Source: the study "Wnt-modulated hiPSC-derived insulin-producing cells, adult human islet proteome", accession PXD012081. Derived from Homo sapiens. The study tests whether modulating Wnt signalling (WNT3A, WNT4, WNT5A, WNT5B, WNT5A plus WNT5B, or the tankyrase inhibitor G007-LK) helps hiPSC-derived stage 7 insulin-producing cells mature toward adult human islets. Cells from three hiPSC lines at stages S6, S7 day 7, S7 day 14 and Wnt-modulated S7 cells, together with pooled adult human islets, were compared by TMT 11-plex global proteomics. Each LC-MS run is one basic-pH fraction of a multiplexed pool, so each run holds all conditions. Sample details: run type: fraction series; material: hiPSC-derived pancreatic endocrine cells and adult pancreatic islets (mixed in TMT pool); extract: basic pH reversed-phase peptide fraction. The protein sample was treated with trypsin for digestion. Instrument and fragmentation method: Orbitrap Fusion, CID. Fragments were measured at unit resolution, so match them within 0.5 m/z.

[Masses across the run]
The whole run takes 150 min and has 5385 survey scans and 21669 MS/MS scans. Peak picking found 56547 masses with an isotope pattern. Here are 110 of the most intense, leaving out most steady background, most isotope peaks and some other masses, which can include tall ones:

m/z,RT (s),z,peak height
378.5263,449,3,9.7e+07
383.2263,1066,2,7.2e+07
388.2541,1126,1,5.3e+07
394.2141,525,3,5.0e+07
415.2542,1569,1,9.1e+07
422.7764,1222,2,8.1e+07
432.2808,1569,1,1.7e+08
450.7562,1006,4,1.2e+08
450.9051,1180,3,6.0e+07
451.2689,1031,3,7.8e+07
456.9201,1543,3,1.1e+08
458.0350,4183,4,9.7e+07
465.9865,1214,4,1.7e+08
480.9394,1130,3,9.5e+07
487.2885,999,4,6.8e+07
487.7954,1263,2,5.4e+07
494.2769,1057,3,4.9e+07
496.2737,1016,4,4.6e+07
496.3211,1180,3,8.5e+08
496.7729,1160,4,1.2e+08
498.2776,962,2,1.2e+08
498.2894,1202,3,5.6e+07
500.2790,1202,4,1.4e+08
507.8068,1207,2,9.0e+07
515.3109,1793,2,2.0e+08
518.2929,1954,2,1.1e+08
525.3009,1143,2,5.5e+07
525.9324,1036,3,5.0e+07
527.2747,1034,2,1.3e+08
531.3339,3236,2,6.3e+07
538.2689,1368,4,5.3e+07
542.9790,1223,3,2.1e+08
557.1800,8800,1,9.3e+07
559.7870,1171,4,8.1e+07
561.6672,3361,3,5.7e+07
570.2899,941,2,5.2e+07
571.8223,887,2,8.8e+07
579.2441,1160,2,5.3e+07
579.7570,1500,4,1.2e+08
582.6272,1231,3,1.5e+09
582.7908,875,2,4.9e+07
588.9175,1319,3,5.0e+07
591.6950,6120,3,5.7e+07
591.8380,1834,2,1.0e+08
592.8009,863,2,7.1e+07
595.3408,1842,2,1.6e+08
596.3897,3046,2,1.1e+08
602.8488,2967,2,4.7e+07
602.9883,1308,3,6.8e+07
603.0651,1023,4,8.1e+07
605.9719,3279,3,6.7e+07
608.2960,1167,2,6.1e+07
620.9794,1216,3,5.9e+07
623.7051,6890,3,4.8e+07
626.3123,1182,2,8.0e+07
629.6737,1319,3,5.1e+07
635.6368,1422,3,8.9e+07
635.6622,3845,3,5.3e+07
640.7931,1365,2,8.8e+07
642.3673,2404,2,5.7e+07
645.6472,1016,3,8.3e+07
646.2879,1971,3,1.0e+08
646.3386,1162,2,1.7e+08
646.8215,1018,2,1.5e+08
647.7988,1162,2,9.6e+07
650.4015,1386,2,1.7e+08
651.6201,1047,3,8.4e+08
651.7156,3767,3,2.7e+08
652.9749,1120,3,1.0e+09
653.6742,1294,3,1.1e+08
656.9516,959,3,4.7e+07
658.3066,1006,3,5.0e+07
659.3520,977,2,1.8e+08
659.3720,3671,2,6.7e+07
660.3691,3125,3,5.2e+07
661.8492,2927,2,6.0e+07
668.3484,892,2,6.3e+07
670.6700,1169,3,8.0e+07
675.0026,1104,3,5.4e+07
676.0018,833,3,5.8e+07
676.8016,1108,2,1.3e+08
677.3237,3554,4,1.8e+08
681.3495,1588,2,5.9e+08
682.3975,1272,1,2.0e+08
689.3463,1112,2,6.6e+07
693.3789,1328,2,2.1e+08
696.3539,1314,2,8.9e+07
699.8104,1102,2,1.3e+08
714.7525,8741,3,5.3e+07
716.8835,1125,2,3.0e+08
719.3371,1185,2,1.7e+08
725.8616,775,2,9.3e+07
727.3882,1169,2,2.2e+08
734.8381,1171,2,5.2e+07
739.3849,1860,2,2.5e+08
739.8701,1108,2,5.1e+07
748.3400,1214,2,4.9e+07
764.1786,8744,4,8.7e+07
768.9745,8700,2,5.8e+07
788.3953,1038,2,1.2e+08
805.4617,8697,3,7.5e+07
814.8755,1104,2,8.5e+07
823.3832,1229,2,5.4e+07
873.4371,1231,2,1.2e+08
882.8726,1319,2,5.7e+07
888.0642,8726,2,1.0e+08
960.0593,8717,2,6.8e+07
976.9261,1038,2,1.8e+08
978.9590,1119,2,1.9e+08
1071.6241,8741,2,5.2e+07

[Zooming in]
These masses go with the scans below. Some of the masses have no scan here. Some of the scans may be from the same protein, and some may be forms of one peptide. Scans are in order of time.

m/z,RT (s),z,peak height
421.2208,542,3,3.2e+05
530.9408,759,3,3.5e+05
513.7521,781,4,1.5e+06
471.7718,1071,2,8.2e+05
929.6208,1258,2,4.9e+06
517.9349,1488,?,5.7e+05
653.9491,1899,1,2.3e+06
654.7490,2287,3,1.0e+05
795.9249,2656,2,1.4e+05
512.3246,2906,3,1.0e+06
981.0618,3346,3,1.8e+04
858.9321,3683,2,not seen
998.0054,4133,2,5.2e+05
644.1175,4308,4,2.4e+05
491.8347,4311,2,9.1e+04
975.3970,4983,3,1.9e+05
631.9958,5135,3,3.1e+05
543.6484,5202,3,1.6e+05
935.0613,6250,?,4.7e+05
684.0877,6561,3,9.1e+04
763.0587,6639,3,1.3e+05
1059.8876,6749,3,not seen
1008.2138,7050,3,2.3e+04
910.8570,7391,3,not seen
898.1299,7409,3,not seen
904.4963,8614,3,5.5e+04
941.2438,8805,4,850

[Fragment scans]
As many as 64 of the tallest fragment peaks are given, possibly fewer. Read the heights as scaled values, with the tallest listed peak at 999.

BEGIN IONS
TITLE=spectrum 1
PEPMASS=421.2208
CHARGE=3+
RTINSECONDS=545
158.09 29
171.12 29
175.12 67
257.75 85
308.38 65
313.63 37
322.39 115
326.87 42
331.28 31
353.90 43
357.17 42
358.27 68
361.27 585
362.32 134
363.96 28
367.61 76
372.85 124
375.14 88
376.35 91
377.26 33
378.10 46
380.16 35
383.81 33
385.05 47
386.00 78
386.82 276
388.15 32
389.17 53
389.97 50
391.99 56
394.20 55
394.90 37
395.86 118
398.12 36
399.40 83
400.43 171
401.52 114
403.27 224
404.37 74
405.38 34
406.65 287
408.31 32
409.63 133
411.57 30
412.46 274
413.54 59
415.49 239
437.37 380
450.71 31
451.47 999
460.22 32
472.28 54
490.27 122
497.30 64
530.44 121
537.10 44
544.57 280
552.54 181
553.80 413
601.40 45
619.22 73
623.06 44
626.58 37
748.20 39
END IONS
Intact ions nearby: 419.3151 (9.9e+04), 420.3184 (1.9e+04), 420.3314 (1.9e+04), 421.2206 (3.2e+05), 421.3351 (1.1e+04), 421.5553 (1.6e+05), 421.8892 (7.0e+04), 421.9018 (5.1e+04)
Fragment assignments:
- y(1), 175.12
- y(2), 361.27
- y(3), 490.27
- y(4), 619.22
- y(5), 748.20
- y(5)++, 375.14
- b(1), 358.27
- b(2)++, 257.75
- b(3)++, 322.39
- b(4)++, 386.82
- b(5)++, 451.47
- b(6)++, 544.57
- precursor-H2O+++, 415.49
- y(2) isotope, 362.32
Candidates, best first:
#1 [TMT6plex]-QREEEWR	confident

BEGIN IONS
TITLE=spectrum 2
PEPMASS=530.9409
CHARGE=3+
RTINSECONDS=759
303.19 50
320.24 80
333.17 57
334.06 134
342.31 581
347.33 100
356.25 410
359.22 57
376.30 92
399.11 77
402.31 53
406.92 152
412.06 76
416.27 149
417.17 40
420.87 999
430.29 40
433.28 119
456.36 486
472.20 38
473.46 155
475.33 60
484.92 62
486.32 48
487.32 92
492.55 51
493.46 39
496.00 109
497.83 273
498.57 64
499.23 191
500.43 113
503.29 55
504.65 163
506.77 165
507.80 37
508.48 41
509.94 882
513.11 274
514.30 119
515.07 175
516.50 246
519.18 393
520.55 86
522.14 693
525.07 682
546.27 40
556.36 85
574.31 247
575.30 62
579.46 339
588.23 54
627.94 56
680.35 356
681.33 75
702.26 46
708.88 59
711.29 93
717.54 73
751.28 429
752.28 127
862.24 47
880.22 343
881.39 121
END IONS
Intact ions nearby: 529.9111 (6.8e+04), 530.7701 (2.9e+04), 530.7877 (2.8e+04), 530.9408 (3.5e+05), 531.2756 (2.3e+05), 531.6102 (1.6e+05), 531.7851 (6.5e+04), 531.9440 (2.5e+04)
Fragment assignments:
- y(2), 303.19
- y(3), 416.27
- y(4), 579.46
- y(5), 680.35
- y(6), 751.28
- y(6)++, 376.30
- y(7), 880.22
- b(1), 359.22
- b(2), 473.46
- b(3), 574.31
- b(4), 711.29
- b(4)++, 356.25
- b(5)++, 420.87
- b(6)++, 456.36
- b(7)++, 506.77
- b(10)++, 708.88
- b(3)-H2O, 556.36
- b(7)-H2O++, 497.83
- a(3), 546.27
- precursor-H2O+++, 525.07
- y(3) isotope, 417.17
- b(3) isotope, 575.30
- y(5) isotope, 681.33
- y(6) isotope, 752.28
- y(7) isotope, 881.39
Candidates, best first:
#1 [TMT6plex]-ENTHEATYIQR	confident

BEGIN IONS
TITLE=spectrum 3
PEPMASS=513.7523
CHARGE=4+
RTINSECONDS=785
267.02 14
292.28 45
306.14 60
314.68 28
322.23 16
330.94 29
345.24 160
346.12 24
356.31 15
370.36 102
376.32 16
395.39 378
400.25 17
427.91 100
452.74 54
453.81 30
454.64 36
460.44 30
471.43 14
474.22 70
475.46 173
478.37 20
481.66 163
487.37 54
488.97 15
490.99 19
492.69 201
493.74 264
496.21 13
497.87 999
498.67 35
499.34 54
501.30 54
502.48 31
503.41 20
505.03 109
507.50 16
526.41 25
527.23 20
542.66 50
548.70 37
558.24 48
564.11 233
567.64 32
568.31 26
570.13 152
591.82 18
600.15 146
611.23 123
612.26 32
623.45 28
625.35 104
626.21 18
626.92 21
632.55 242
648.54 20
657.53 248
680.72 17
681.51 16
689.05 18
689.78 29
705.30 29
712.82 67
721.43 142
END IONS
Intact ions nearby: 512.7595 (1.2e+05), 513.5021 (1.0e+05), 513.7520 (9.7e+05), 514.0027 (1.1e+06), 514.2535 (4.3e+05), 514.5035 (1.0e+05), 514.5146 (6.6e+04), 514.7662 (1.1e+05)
Fragment assignments:
- y(4)++, 395.39
- y(6)++, 526.41
- y(7)++, 600.15
- y(8)++, 657.53
- y(11)+++, 570.13
- b(1), 345.24
- b(2), 474.22
- b(3), 611.23
- b(4)++, 370.36
- b(5)++, 427.91
- b(6)++, 501.30
- b(8)++, 632.55
- y(9)++ or b(4)-H2O, 721.43
- b(3) isotope, 612.26
Candidates, best first:
#1 [TMT6plex]-DEHQDFM[Oxidation]DEQK[TMT6plex]R	confident

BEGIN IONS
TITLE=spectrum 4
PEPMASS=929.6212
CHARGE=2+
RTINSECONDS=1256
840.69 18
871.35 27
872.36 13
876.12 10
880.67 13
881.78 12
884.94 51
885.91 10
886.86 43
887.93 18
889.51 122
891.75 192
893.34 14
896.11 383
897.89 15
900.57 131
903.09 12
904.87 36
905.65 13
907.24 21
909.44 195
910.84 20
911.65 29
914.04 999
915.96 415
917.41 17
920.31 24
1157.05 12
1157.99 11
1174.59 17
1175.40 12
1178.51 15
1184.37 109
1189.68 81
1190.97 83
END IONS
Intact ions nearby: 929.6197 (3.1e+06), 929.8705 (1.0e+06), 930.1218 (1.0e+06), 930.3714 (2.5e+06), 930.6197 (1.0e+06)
Fragment assignments: no assignments
Candidates, best first: none found

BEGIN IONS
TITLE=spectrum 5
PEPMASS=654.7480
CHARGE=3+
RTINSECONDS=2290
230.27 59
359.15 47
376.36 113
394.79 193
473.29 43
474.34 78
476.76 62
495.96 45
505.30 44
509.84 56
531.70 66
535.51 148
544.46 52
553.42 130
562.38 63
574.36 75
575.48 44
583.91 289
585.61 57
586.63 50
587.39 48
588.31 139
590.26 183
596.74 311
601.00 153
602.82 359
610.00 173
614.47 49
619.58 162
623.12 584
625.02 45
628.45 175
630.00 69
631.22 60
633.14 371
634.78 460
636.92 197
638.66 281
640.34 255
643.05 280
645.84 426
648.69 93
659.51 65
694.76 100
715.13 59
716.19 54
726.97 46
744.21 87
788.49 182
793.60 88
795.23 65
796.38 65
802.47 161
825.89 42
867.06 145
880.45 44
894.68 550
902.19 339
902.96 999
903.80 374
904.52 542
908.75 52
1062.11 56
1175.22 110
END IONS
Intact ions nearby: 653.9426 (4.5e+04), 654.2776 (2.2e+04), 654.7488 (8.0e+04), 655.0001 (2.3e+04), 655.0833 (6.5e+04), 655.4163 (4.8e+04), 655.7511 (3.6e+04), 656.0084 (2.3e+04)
Fragment assignments:
- y(11)++, 802.47
- y(11)+++, 535.51
- b(1), 359.15
- b(5)++, 474.34
- b(6)++, 509.84
- b(7)++, 553.42
- b(8)++, 610.00
- b(9)++, 659.51
- b(11)++, 894.68
- b(11)+++, 596.74
- y(3)-NH3, 628.45
- y(11)-H2O++, 793.60
- b(7)-H2O++, 544.46
- b(8)-H2O++, 601.00
Candidates, best first:
#1 [TMT6plex]-EK[TMT6plex]GSSASLVLK[TMT6plex]R	confident

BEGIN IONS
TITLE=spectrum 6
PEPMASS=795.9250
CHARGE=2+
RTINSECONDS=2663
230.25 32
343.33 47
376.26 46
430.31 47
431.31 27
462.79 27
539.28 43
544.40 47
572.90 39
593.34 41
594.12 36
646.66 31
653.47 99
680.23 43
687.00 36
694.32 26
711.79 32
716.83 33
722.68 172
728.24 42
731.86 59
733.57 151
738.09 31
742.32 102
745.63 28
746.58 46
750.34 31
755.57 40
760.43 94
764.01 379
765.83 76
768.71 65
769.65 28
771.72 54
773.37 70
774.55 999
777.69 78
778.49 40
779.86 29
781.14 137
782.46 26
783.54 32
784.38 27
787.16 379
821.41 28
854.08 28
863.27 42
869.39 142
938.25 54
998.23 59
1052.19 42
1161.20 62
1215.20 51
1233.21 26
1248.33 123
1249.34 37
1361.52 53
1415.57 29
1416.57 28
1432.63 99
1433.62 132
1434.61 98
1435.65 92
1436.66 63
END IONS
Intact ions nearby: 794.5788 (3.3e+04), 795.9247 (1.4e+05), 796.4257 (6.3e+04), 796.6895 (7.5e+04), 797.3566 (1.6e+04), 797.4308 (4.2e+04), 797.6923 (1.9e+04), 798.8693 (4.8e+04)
Fragment assignments:
- y(1), 376.26
- y(2), 539.28
- y(3), 653.47
- y(5), 869.39
- y(6), 998.23
- y(8), 1248.33
- b(3), 593.34
- b(6), 938.25
- b(7), 1052.19
- b(8), 1215.20
- a(5), 781.14
- precursor-H2O++, 787.16
- y(8) isotope, 1249.34
Candidates, best first:
#1 [TMT6plex]-LSYESENYK[TMT6plex]	confident

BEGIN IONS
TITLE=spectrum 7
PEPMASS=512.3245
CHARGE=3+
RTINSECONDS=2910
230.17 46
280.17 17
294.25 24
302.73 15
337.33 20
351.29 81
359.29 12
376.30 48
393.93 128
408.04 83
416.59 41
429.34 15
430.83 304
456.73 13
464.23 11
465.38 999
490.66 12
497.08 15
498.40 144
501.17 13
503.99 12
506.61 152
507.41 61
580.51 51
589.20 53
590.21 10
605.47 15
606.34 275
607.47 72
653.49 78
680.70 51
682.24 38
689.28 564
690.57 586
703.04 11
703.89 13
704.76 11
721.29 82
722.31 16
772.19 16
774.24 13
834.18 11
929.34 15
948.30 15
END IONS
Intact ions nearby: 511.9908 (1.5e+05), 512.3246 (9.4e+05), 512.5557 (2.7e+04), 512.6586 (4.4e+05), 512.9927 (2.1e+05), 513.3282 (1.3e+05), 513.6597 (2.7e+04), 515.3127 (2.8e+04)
Fragment assignments:
- y(1), 376.30
- y(3), 606.34
- y(4), 721.29
- b(1)++, 294.25
- b(2)++, 351.29
- b(3)++, 408.04
- b(4)++, 465.38
- b(6)++, 580.51
- y(3)-NH3, 589.20
- precursor-H2O+++, 506.61
- y(3)-NH3 isotope, 590.21
- y(3) isotope, 607.47
- y(4) isotope, 722.31
Candidates, best first:
#1 [TMT6plex]-K[TMT6plex]NLDVMK[TMT6plex]	confident

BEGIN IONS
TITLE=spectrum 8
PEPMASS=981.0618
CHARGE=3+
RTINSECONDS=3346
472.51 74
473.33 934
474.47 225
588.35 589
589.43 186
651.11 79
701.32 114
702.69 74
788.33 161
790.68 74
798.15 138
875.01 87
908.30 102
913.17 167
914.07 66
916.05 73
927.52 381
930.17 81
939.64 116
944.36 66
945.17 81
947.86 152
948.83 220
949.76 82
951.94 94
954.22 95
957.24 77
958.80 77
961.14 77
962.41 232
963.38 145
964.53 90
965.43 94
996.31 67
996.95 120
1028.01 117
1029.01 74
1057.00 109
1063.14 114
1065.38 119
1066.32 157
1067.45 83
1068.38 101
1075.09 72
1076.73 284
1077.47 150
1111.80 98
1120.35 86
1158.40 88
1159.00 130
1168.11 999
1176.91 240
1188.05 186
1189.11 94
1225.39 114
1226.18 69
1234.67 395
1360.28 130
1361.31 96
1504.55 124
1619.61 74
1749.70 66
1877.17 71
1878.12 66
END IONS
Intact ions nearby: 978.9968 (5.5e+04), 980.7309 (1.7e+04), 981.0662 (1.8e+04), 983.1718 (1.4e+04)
Fragment assignments:
- y(2), 473.33
- y(3), 588.35
- y(4), 701.32
- y(5), 788.33
- y(12)++, 790.68
- y(15)++, 957.24
- b(3), 651.11
- b(4), 798.15
- b(5), 913.17
- b(6), 1028.01
- b(7), 1188.05
- b(9), 1360.28
- b(11), 1504.55
- b(12), 1619.61
- b(13)++, 875.01
- b(14)++, 939.64
- b(15)++, 996.95
- b(16)++, 1076.73
- b(17)++, 1120.35
- b(18)++, 1176.91
- b(19)++, 1234.67
- y(15)-H2O++, 947.86
- b(18)-H2O++, 1168.11
- b(19)-H2O++, 1225.39
- b(14)-H2O++ or y(6)-H2O, 930.17
- y(2) isotope, 474.47
- y(3) isotope, 589.43
- b(5) isotope, 914.07
- b(6) isotope, 1029.01
- b(7) isotope, 1189.11
- b(9) isotope, 1361.31
Candidates, best first:
#1 [TMT6plex]-C[Carbamidomethyl]NM[Oxidation]FDDC[Carbamidomethyl]GDGSDEEDC[Carbamidomethyl]SIDPK[TMT6plex] at M+1	confident

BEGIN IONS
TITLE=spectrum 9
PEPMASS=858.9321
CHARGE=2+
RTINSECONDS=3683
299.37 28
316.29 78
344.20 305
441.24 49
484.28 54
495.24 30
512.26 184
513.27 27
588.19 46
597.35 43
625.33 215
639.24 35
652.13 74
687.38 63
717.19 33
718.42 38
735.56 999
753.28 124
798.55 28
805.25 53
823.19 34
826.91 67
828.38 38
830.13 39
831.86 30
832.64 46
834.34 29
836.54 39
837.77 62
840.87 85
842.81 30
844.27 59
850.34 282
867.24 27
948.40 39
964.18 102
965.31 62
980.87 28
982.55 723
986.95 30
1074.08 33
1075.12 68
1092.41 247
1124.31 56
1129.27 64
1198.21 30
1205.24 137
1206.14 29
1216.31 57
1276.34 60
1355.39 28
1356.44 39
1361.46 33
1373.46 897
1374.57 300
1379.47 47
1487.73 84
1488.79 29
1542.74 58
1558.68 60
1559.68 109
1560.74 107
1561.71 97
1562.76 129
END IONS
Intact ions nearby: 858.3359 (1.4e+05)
Fragment assignments:
- y(4), 588.19
- y(7), 964.18
- y(8), 1092.41
- y(9), 1205.24
- y(11), 1373.46
- y(11)++, 687.38
- b(1), 344.20
- b(2), 441.24
- b(3), 512.26
- b(4), 625.33
- b(5), 753.28
- b(6), 867.24
- b(7), 982.55
- b(10), 1379.47
- b(11), 1542.74
- y(5)-H2O, 717.19
- b(3)-NH3, 495.24
- a(1), 316.29
- a(4), 597.35
- y(5) or b(5)-H2O, 735.56
- b(3) isotope, 513.27
- y(9) isotope, 1206.14
- y(11) isotope, 1374.57
Candidates, best first:
#1 [TMT6plex]-NPAIQNDFSYYR	confident

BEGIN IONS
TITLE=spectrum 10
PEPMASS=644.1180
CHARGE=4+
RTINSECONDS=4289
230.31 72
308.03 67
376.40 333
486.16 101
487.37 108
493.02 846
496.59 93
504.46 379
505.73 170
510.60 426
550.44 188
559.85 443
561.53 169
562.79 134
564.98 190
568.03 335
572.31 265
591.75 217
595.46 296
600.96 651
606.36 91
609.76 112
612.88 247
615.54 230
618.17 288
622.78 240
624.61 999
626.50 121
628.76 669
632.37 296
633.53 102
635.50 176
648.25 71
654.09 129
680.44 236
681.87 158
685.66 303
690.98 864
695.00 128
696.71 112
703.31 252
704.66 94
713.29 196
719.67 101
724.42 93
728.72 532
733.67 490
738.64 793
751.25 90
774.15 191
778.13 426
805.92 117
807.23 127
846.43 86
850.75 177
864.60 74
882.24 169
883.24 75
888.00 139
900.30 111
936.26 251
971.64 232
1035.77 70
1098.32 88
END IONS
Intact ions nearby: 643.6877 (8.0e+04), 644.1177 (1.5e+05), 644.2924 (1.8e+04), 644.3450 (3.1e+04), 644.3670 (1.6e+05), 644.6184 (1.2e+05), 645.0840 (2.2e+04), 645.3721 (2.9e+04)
Fragment assignments:
- y(1), 376.40
- y(2), 504.46
- y(3), 632.37
- y(4), 703.31
- y(9)++, 728.72
- y(10)++, 778.13
- y(11)++, 846.43
- y(11)+++, 564.98
- y(15)+++, 695.00
- b(5), 751.25
- b(7)++, 510.60
- b(8)++, 559.85
- b(9)++, 738.64
- b(9)+++, 493.02
- b(11)+++, 568.03
- b(12)+++, 600.96
- b(13)++, 936.26
- b(13)+++, 624.61
- b(14)++, 971.64
- b(14)+++, 648.25
- b(15)++, 1035.77
- b(15)+++, 690.98
- b(16)+++, 733.67
- y(2)-NH3, 487.37
- b(6)-H2O, 864.60
- y(3) isotope, 633.53
Candidates, best first:
#1 [TMT6plex]-FDATSMHVK[TMT6plex]PQVAAQQK[TMT6plex]	confident

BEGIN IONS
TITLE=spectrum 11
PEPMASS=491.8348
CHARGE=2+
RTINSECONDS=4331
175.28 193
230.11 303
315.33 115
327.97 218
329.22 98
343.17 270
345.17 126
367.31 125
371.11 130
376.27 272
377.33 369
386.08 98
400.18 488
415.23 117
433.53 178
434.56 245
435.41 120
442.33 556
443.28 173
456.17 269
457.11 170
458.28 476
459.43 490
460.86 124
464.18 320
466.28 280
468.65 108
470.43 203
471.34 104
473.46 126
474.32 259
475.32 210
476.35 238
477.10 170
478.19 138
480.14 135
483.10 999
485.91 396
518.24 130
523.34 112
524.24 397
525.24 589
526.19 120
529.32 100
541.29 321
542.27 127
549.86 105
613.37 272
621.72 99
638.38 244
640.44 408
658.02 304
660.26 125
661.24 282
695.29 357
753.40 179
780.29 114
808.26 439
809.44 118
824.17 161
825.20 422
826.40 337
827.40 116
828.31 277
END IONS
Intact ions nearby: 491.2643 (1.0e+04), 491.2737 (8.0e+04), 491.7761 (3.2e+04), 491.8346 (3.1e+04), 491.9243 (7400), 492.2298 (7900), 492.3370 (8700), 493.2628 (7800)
Fragment assignments:
- y(3), 345.17
- y(5), 541.29
- y(6), 640.44
- b(1), 343.17
- b(2), 442.33
- b(4), 638.38
- b(5), 695.29
- a(1), 315.33
- precursor-H2O++, 483.10
- b(2) isotope, 443.28
- y(5) isotope, 542.27
Candidates, best first:
#1 [TMT6plex]-LVPVGLR	possible

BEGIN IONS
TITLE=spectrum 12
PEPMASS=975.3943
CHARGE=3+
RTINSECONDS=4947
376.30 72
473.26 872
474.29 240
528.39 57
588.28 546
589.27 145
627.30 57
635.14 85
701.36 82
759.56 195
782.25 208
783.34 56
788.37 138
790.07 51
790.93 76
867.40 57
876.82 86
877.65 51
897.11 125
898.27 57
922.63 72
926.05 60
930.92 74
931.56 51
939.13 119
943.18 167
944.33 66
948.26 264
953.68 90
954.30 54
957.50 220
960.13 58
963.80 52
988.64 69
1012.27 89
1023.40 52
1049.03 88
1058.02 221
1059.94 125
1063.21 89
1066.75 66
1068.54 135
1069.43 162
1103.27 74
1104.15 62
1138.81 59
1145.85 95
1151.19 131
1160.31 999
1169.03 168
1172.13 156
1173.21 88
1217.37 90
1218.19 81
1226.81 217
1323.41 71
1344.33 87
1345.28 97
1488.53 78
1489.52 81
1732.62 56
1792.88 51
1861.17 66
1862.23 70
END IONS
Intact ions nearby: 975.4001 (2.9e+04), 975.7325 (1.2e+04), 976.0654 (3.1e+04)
Fragment assignments:
- y(1), 376.30
- y(2), 473.26
- y(3), 588.28
- y(4), 701.36
- y(5), 788.37
- y(12)++, 790.93
- y(14)++, 876.82
- y(18)++, 1145.85
- b(3), 635.14
- b(4), 782.25
- b(6), 1012.27
- b(9), 1344.33
- b(11), 1488.53
- b(13), 1732.62
- b(15)++, 988.64
- b(18)++, 1169.03
- b(19)++, 1226.81
- b(16)-H2O++, 1059.94
- b(17)-H2O++, 1103.27
- b(18)-H2O++, 1160.31
- b(19)-H2O++, 1217.37
- y(2) isotope, 474.29
- y(3) isotope, 589.27
- b(4) isotope, 783.34
- b(11) isotope, 1489.52
Candidates, best first:
#1 [TMT6plex]-C[Carbamidomethyl]NMFDDC[Carbamidomethyl]GDGSDEEDC[Carbamidomethyl]SIDPK[TMT6plex]	confident

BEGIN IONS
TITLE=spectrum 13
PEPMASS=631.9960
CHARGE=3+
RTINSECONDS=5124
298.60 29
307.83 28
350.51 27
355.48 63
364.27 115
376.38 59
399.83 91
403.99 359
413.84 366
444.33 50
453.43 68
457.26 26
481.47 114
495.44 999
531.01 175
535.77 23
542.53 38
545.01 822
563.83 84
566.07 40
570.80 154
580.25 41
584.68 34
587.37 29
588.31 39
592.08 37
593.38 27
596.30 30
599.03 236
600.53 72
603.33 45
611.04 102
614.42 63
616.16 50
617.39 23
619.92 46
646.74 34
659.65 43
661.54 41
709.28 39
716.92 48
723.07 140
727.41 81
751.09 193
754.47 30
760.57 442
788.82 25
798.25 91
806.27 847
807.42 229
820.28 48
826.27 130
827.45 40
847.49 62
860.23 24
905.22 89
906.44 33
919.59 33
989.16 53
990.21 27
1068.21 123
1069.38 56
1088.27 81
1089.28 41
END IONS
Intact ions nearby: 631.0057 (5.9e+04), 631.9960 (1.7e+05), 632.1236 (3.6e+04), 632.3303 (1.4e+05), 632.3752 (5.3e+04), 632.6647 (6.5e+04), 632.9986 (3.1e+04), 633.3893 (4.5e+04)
Fragment assignments:
- y(4), 580.25
- y(6), 806.27
- y(6)++, 403.99
- y(7), 905.22
- y(8), 1068.21
- b(4), 727.41
- b(4)++, 364.27
- b(5), 826.27
- b(5)++, 413.84
- b(6)++, 495.44
- b(7), 1088.27
- b(7)++, 545.01
- b(8)++, 593.38
- b(12)++, 860.23
- a(5), 798.25
- y(6) isotope, 807.42
- b(5) isotope, 827.45
- y(8) isotope, 1069.38
- b(7) isotope, 1089.28
Candidates, best first:
#1 [TMT6plex]-HC[Carbamidomethyl]SLVYVPEEIYR	confident

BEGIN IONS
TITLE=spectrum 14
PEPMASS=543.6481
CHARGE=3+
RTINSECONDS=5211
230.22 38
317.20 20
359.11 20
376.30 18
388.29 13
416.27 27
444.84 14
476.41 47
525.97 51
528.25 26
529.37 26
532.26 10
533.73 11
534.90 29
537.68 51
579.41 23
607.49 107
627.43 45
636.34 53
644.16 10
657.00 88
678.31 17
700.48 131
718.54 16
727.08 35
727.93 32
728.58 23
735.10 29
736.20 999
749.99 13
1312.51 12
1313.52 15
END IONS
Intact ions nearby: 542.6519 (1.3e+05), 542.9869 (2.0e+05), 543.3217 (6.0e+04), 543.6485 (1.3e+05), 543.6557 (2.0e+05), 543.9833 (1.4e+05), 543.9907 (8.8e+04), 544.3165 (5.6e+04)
Fragment assignments:
- y(3), 317.20
- y(5)++, 230.22
- b(13)++, 657.00
- y(8) or b(6), 700.48
- precursor-H2O+++, 537.68
Candidates, best first:
#1 [TMT6plex]-GTGIAAQTAGIAAAAR	probable

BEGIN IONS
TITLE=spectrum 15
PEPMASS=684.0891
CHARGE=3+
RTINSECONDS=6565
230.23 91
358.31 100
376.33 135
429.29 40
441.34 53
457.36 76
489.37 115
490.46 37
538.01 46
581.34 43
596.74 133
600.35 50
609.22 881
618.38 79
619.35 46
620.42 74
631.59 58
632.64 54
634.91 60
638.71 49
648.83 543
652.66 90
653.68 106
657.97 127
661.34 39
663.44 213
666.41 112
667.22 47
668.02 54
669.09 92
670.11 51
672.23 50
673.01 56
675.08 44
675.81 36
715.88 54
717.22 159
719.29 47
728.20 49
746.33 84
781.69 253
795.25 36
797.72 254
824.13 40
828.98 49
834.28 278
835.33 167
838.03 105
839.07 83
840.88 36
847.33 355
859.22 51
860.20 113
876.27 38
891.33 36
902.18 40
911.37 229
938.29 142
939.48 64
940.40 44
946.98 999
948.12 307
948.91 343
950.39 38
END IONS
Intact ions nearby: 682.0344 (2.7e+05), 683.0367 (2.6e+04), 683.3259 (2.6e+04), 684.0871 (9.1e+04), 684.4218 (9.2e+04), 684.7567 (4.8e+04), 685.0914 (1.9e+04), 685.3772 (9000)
Fragment assignments:
- y(1), 376.33
- y(2), 489.37
- y(3), 618.38
- y(4), 746.33
- y(6)++, 609.22
- y(7)++, 666.41
- y(9)++, 797.72
- y(10)++, 847.33
- b(2), 457.36
- b(3), 620.42
- b(5), 834.28
- b(6)++, 596.74
- b(8)++, 717.22
- b(9)++, 781.69
- a(2), 429.29
- b(1) or y(1)-H2O, 358.31
- b(10)++ or y(10)-H2O++, 838.03
- y(2) isotope, 490.46
- b(5) isotope, 835.33
Candidates, best first:
#1 [TMT6plex]-QVYVDK[TMT6plex]LQELK[TMT6plex]	confident

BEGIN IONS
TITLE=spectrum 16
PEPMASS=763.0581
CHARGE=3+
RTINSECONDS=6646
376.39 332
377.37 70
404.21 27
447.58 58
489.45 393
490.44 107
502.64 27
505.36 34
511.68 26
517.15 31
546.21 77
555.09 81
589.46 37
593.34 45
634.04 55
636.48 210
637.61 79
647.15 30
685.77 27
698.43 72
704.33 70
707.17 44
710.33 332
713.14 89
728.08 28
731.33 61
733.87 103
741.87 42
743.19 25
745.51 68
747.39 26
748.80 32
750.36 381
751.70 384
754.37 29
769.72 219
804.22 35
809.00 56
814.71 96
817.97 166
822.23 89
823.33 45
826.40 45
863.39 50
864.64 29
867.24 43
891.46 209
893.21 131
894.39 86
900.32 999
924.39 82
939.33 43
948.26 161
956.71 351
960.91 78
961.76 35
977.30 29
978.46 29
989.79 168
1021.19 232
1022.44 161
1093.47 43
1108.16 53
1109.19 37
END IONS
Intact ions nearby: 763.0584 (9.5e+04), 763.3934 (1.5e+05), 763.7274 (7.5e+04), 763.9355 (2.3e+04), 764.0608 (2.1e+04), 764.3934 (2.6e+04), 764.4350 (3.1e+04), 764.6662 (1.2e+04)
Fragment assignments:
- y(1), 376.39
- y(3), 636.48
- y(4), 750.36
- y(5), 863.39
- y(11)++, 733.87
- b(3), 593.34
- b(4), 707.17
- b(5), 822.23
- b(6), 893.21
- b(7), 1021.19
- b(8)++, 555.09
- b(11)++, 713.14
- b(12)++, 769.72
- b(14)++, 900.32
- b(15)++, 956.71
- y(2) or y(6)++, 489.45
- y(1) isotope, 377.37
- y(3) isotope, 637.61
- b(5) isotope, 823.33
- b(6) isotope, 894.39
Candidates, best first:
#1 [TMT6plex]-SFENDAQSSDNINFLK[TMT6plex]	confident

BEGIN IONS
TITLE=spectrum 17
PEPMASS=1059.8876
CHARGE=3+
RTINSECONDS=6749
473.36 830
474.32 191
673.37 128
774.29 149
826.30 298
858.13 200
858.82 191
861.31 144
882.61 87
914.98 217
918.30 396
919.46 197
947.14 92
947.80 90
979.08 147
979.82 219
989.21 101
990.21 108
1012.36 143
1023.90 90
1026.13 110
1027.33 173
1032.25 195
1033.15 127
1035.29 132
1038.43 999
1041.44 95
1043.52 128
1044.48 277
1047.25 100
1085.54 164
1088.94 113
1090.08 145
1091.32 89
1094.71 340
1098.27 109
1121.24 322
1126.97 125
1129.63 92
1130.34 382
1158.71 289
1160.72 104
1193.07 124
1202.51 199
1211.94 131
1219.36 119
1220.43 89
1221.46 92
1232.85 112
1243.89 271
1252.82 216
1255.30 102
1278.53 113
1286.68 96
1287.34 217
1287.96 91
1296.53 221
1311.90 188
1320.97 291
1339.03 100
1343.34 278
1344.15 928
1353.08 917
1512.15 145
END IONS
Fragment assignments:
- y(2), 473.36
- y(4), 673.37
- y(5), 774.29
- y(7), 918.30
- b(11)++, 858.82
- b(12)++, 914.98
- b(13)++, 979.82
- b(14)++, 1044.48
- b(15)++, 1094.71
- b(16)++, 1130.34
- b(17)++, 1158.71
- b(19)++, 1252.82
- b(20)++, 1296.53
- b(21)++, 1353.08
- b(15)-H2O++, 1085.54
- b(16)-H2O++, 1121.24
- b(20)-H2O++, 1287.34
- b(18)++ or y(10)-NH3, 1202.51
- b(21)-H2O++ or b(21)-NH3++, 1344.15
- y(2) isotope, 474.32
- y(7) isotope, 919.46
Candidates, best first:
#1 [TMT6plex]-SFSK[TMT6plex]EELM[Oxidation]SSDLEETAGSTSIPK[TMT6plex] at M+1	confident

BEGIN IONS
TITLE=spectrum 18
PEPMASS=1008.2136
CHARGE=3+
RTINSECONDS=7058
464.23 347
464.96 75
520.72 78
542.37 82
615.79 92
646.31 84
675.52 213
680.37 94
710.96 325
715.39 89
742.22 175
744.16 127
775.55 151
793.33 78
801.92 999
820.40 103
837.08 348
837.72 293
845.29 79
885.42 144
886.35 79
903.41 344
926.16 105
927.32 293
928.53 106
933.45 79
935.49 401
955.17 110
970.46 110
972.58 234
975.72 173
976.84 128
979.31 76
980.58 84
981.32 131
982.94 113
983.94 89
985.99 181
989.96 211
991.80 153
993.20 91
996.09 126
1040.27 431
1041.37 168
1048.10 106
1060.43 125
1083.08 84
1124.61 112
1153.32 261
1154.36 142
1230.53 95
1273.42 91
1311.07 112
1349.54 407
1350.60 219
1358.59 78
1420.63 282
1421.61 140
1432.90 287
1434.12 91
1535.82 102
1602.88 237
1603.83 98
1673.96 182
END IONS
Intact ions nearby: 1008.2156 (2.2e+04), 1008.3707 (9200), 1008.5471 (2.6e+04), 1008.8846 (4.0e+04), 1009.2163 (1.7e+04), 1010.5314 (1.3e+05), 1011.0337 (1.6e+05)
Fragment assignments:
- y(6), 646.31
- y(8), 903.41
- y(9), 1040.27
- y(9)++, 520.72
- y(10), 1153.32
- y(12), 1349.54
- y(12)++, 675.52
- y(13), 1420.63
- y(13)++, 710.96
- y(14), 1535.82
- y(17)++, 970.46
- b(2), 715.39
- b(4), 927.32
- b(4)++, 464.23
- b(6)++, 542.37
- b(7), 1230.53
- b(7)++, 615.79
- b(8), 1358.59
- b(10), 1602.88
- b(10)++, 801.92
- b(11), 1673.96
- b(11)++, 837.72
- b(13)++, 935.49
- b(14)++, 991.80
- b(15)++, 1060.43
- b(16)++, 1124.61
- b(19)++, 1311.07
- b(14)-H2O++, 982.94
- y(18)+++ or b(8)++, 680.37
- y(9) isotope, 1041.37
- y(12) isotope, 1350.60
- y(13) isotope, 1421.61
- b(10) isotope, 1603.83
Candidates, best first:
#1 [TMT6plex]-QK[TMT6plex]PDGVFQEDAPVIHQEMIGGLR	confident

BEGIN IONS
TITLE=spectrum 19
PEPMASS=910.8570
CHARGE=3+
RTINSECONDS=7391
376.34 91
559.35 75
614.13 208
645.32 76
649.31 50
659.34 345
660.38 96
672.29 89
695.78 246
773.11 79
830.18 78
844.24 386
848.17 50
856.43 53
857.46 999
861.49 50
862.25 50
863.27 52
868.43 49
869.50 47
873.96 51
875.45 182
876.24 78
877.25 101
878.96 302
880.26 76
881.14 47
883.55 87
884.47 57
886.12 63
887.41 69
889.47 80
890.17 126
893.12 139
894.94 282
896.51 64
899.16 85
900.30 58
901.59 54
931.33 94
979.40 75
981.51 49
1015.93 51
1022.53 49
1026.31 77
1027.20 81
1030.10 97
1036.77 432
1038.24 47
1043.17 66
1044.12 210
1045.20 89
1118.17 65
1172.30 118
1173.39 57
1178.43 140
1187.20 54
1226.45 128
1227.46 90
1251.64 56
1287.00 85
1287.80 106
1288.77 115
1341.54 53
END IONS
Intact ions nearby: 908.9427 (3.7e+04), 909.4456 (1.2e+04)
Fragment assignments:
- y(1), 376.34
- y(4), 659.34
- y(7), 1226.45
- y(7)++, 614.13
- y(11)++, 844.24
- y(14)++, 979.40
- y(15)++, 1030.10
- b(3), 559.35
- b(4), 672.29
- b(6), 830.18
- b(7), 931.33
- b(11), 1341.54
- b(15)++, 1036.77
- b(18)++, 1178.43
- y(4) isotope, 660.38
- y(7) isotope, 1227.46
Candidates, best first:
#1 [TMT6plex]-EAELTGTLPAEYPLK[TMT6plex]PGEK[TMT6plex]	confident

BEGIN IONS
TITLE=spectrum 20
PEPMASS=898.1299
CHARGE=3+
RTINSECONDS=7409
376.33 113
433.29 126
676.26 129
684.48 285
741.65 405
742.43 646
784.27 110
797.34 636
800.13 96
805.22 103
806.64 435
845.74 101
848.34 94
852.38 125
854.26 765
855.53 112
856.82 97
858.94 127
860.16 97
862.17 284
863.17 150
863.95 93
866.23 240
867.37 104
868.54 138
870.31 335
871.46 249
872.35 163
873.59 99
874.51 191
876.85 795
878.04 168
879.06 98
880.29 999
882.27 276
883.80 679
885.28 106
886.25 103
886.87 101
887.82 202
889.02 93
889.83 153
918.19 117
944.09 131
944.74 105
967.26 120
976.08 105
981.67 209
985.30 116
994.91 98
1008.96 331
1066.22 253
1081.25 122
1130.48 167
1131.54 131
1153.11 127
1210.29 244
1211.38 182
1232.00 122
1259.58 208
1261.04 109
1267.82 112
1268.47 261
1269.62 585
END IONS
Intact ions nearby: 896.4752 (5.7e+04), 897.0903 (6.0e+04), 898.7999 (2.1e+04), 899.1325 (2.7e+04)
Fragment assignments:
- y(1), 376.33
- y(2), 433.29
- y(4), 676.26
- y(15)++, 1153.11
- b(8)++, 684.48
- b(9)++, 741.65
- b(10)++, 806.64
- b(11)++, 887.82
- b(12)++, 944.74
- b(13)++, 1008.96
- b(14)++, 1066.22
- b(15)++, 1130.48
- b(10)-H2O++, 797.34
Candidates, best first:
#1 [TMT6plex]-SAFC[Carbamidomethyl]SDK[TMT6plex]LDEYLENEGK[TMT6plex]	confident

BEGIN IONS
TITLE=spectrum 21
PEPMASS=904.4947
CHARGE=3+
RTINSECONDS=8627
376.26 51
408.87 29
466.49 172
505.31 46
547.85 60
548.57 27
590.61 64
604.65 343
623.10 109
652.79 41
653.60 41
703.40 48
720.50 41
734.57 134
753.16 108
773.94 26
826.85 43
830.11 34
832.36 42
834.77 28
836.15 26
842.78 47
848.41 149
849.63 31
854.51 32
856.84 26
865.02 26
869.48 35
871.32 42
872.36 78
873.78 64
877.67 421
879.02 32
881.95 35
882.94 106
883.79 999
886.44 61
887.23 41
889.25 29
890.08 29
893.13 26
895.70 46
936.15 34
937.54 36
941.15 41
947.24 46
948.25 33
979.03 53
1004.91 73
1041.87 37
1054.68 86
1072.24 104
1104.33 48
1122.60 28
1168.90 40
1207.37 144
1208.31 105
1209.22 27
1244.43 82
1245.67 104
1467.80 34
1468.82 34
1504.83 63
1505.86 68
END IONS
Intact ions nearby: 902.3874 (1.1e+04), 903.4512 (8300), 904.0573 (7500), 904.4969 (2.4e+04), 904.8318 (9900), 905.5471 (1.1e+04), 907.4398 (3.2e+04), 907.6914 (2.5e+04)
Fragment assignments:
- y(1), 376.26
- y(2), 505.31
- y(4), 703.40
- y(5), 832.36
- y(9), 1244.43
- y(9)++, 623.10
- y(11), 1504.83
- y(11)++, 753.16
- b(3)++, 408.87
- b(4)++, 466.49
- b(5)++, 547.85
- b(6), 1207.37
- b(8), 1467.80
- b(8)++, 734.57
- b(11)++, 882.94
- b(13)++, 1004.91
- b(14)++, 1054.68
- b(15)++, 1104.33
- b(6)++ or y(3), 604.65
- b(6) isotope, 1208.31
- b(8) isotope, 1468.82
- y(11) isotope, 1505.86
Candidates, best first:
#1 [TMT6plex]-NK[TMT6plex]DDYIPYPSIDEVVEK[TMT6plex]	confident

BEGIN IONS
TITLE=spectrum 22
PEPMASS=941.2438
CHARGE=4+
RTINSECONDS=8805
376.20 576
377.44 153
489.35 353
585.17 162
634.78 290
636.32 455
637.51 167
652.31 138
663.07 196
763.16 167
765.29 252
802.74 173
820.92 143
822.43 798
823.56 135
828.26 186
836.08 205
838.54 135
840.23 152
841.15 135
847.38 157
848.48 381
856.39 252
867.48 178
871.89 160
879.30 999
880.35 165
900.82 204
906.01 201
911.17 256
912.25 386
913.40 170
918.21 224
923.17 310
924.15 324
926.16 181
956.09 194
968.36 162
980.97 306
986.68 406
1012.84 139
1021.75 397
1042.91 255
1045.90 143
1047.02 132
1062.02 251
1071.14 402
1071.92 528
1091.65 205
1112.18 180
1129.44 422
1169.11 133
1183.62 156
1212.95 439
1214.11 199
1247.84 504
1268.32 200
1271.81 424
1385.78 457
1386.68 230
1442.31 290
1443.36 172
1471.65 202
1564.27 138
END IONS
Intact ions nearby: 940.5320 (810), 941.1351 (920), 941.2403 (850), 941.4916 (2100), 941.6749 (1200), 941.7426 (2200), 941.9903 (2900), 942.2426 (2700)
Fragment assignments:
- y(1), 376.20
- y(2), 489.35
- y(3), 636.32
- y(4), 765.29
- y(5), 822.43
- y(6), 879.30
- y(8), 1091.65
- y(18)++, 1062.02
- y(20)++, 1183.62
- y(21)++, 1247.84
- b(3), 652.31
- b(5), 840.23
- b(6), 911.17
- b(7), 968.36
- b(11), 1268.32
- b(17)++, 986.68
- b(18)++, 1021.75
- b(19)++, 1071.92
- b(23)++, 1271.81
- b(25)++, 1385.78
- b(26)++, 1442.31
- b(18)-H2O++, 1012.84
- b(22)-H2O++, 1212.95
- y(3) isotope, 637.51
- y(5) isotope, 823.56
- y(6) isotope, 880.35
Candidates, best first:
#1 [TMT6plex]-M[Oxidation]FQSTAGSGGVQEDALM[Oxidation]AVSTLVEVLGGEFLK[TMT6plex]	confident

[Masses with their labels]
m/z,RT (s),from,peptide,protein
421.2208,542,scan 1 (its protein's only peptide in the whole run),[TMT6plex]-QREEEWR,CDC37L1 (rests on one peptide)
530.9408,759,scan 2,[TMT6plex]-ENTHEATYIQR,PIK3C2B
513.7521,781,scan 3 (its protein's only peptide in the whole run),[TMT6plex]-DEHQDFM[Oxidation]DEQK[TMT6plex]R,MRPS33 (rests on one peptide)
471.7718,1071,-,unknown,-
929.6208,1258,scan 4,unknown,-
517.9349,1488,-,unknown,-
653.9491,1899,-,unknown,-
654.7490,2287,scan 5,[TMT6plex]-EK[TMT6plex]GSSASLVLK[TMT6plex]R,SLC25A3
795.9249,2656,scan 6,[TMT6plex]-LSYESENYK[TMT6plex],SUN1 (or a close relative)
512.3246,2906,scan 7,[TMT6plex]-K[TMT6plex]NLDVMK[TMT6plex],NOP56
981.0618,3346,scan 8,[TMT6plex]-C[Carbamidomethyl]NM[Oxidation]FDDC[Carbamidomethyl]GDGSDEEDC[Carbamidomethyl]SIDPK[TMT6plex] at M+1,LRP1
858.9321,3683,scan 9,[TMT6plex]-NPAIQNDFSYYR,CYRIA (or a close relative)
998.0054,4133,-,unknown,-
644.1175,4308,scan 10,[TMT6plex]-FDATSMHVK[TMT6plex]PQVAAQQK[TMT6plex],VIL1
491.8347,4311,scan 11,[TMT6plex]-LVPVGLR (uncertain),-
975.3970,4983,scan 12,[TMT6plex]-C[Carbamidomethyl]NMFDDC[Carbamidomethyl]GDGSDEEDC[Carbamidomethyl]SIDPK[TMT6plex],LRP1
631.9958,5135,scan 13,[TMT6plex]-HC[Carbamidomethyl]SLVYVPEEIYR,LRRC1
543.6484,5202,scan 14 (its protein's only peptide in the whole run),[TMT6plex]-GTGIAAQTAGIAAAAR,MRPS11 (rests on one peptide)
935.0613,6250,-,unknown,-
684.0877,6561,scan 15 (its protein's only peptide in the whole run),[TMT6plex]-QVYVDK[TMT6plex]LQELK[TMT6plex],HSPA4L (rests on one peptide)
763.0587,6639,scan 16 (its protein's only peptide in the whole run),[TMT6plex]-SFENDAQSSDNINFLK[TMT6plex],INPPL1 (rests on one peptide)
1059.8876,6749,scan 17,[TMT6plex]-SFSK[TMT6plex]EELM[Oxidation]SSDLEETAGSTSIPK[TMT6plex] at M+1,NOP56
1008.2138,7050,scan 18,[TMT6plex]-QK[TMT6plex]PDGVFQEDAPVIHQEMIGGLR,C3
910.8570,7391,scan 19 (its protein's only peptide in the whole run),[TMT6plex]-EAELTGTLPAEYPLK[TMT6plex]PGEK[TMT6plex],INAVA (rests on one peptide)
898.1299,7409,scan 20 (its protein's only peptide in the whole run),[TMT6plex]-SAFC[Carbamidomethyl]SDK[TMT6plex]LDEYLENEGK[TMT6plex],MGA (rests on one peptide)
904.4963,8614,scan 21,[TMT6plex]-NK[TMT6plex]DDYIPYPSIDEVVEK[TMT6plex],RAP1GAP2
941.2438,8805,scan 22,[TMT6plex]-M[Oxidation]FQSTAGSGGVQEDALM[Oxidation]AVSTLVEVLGGEFLK[TMT6plex],KPNB1

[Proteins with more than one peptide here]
- Scans 7 and 17: 2 peptides of Nucleolar protein 56 (NOP56, O00567). These scans cover residues 416-422 and 511-533 of its 594 residues.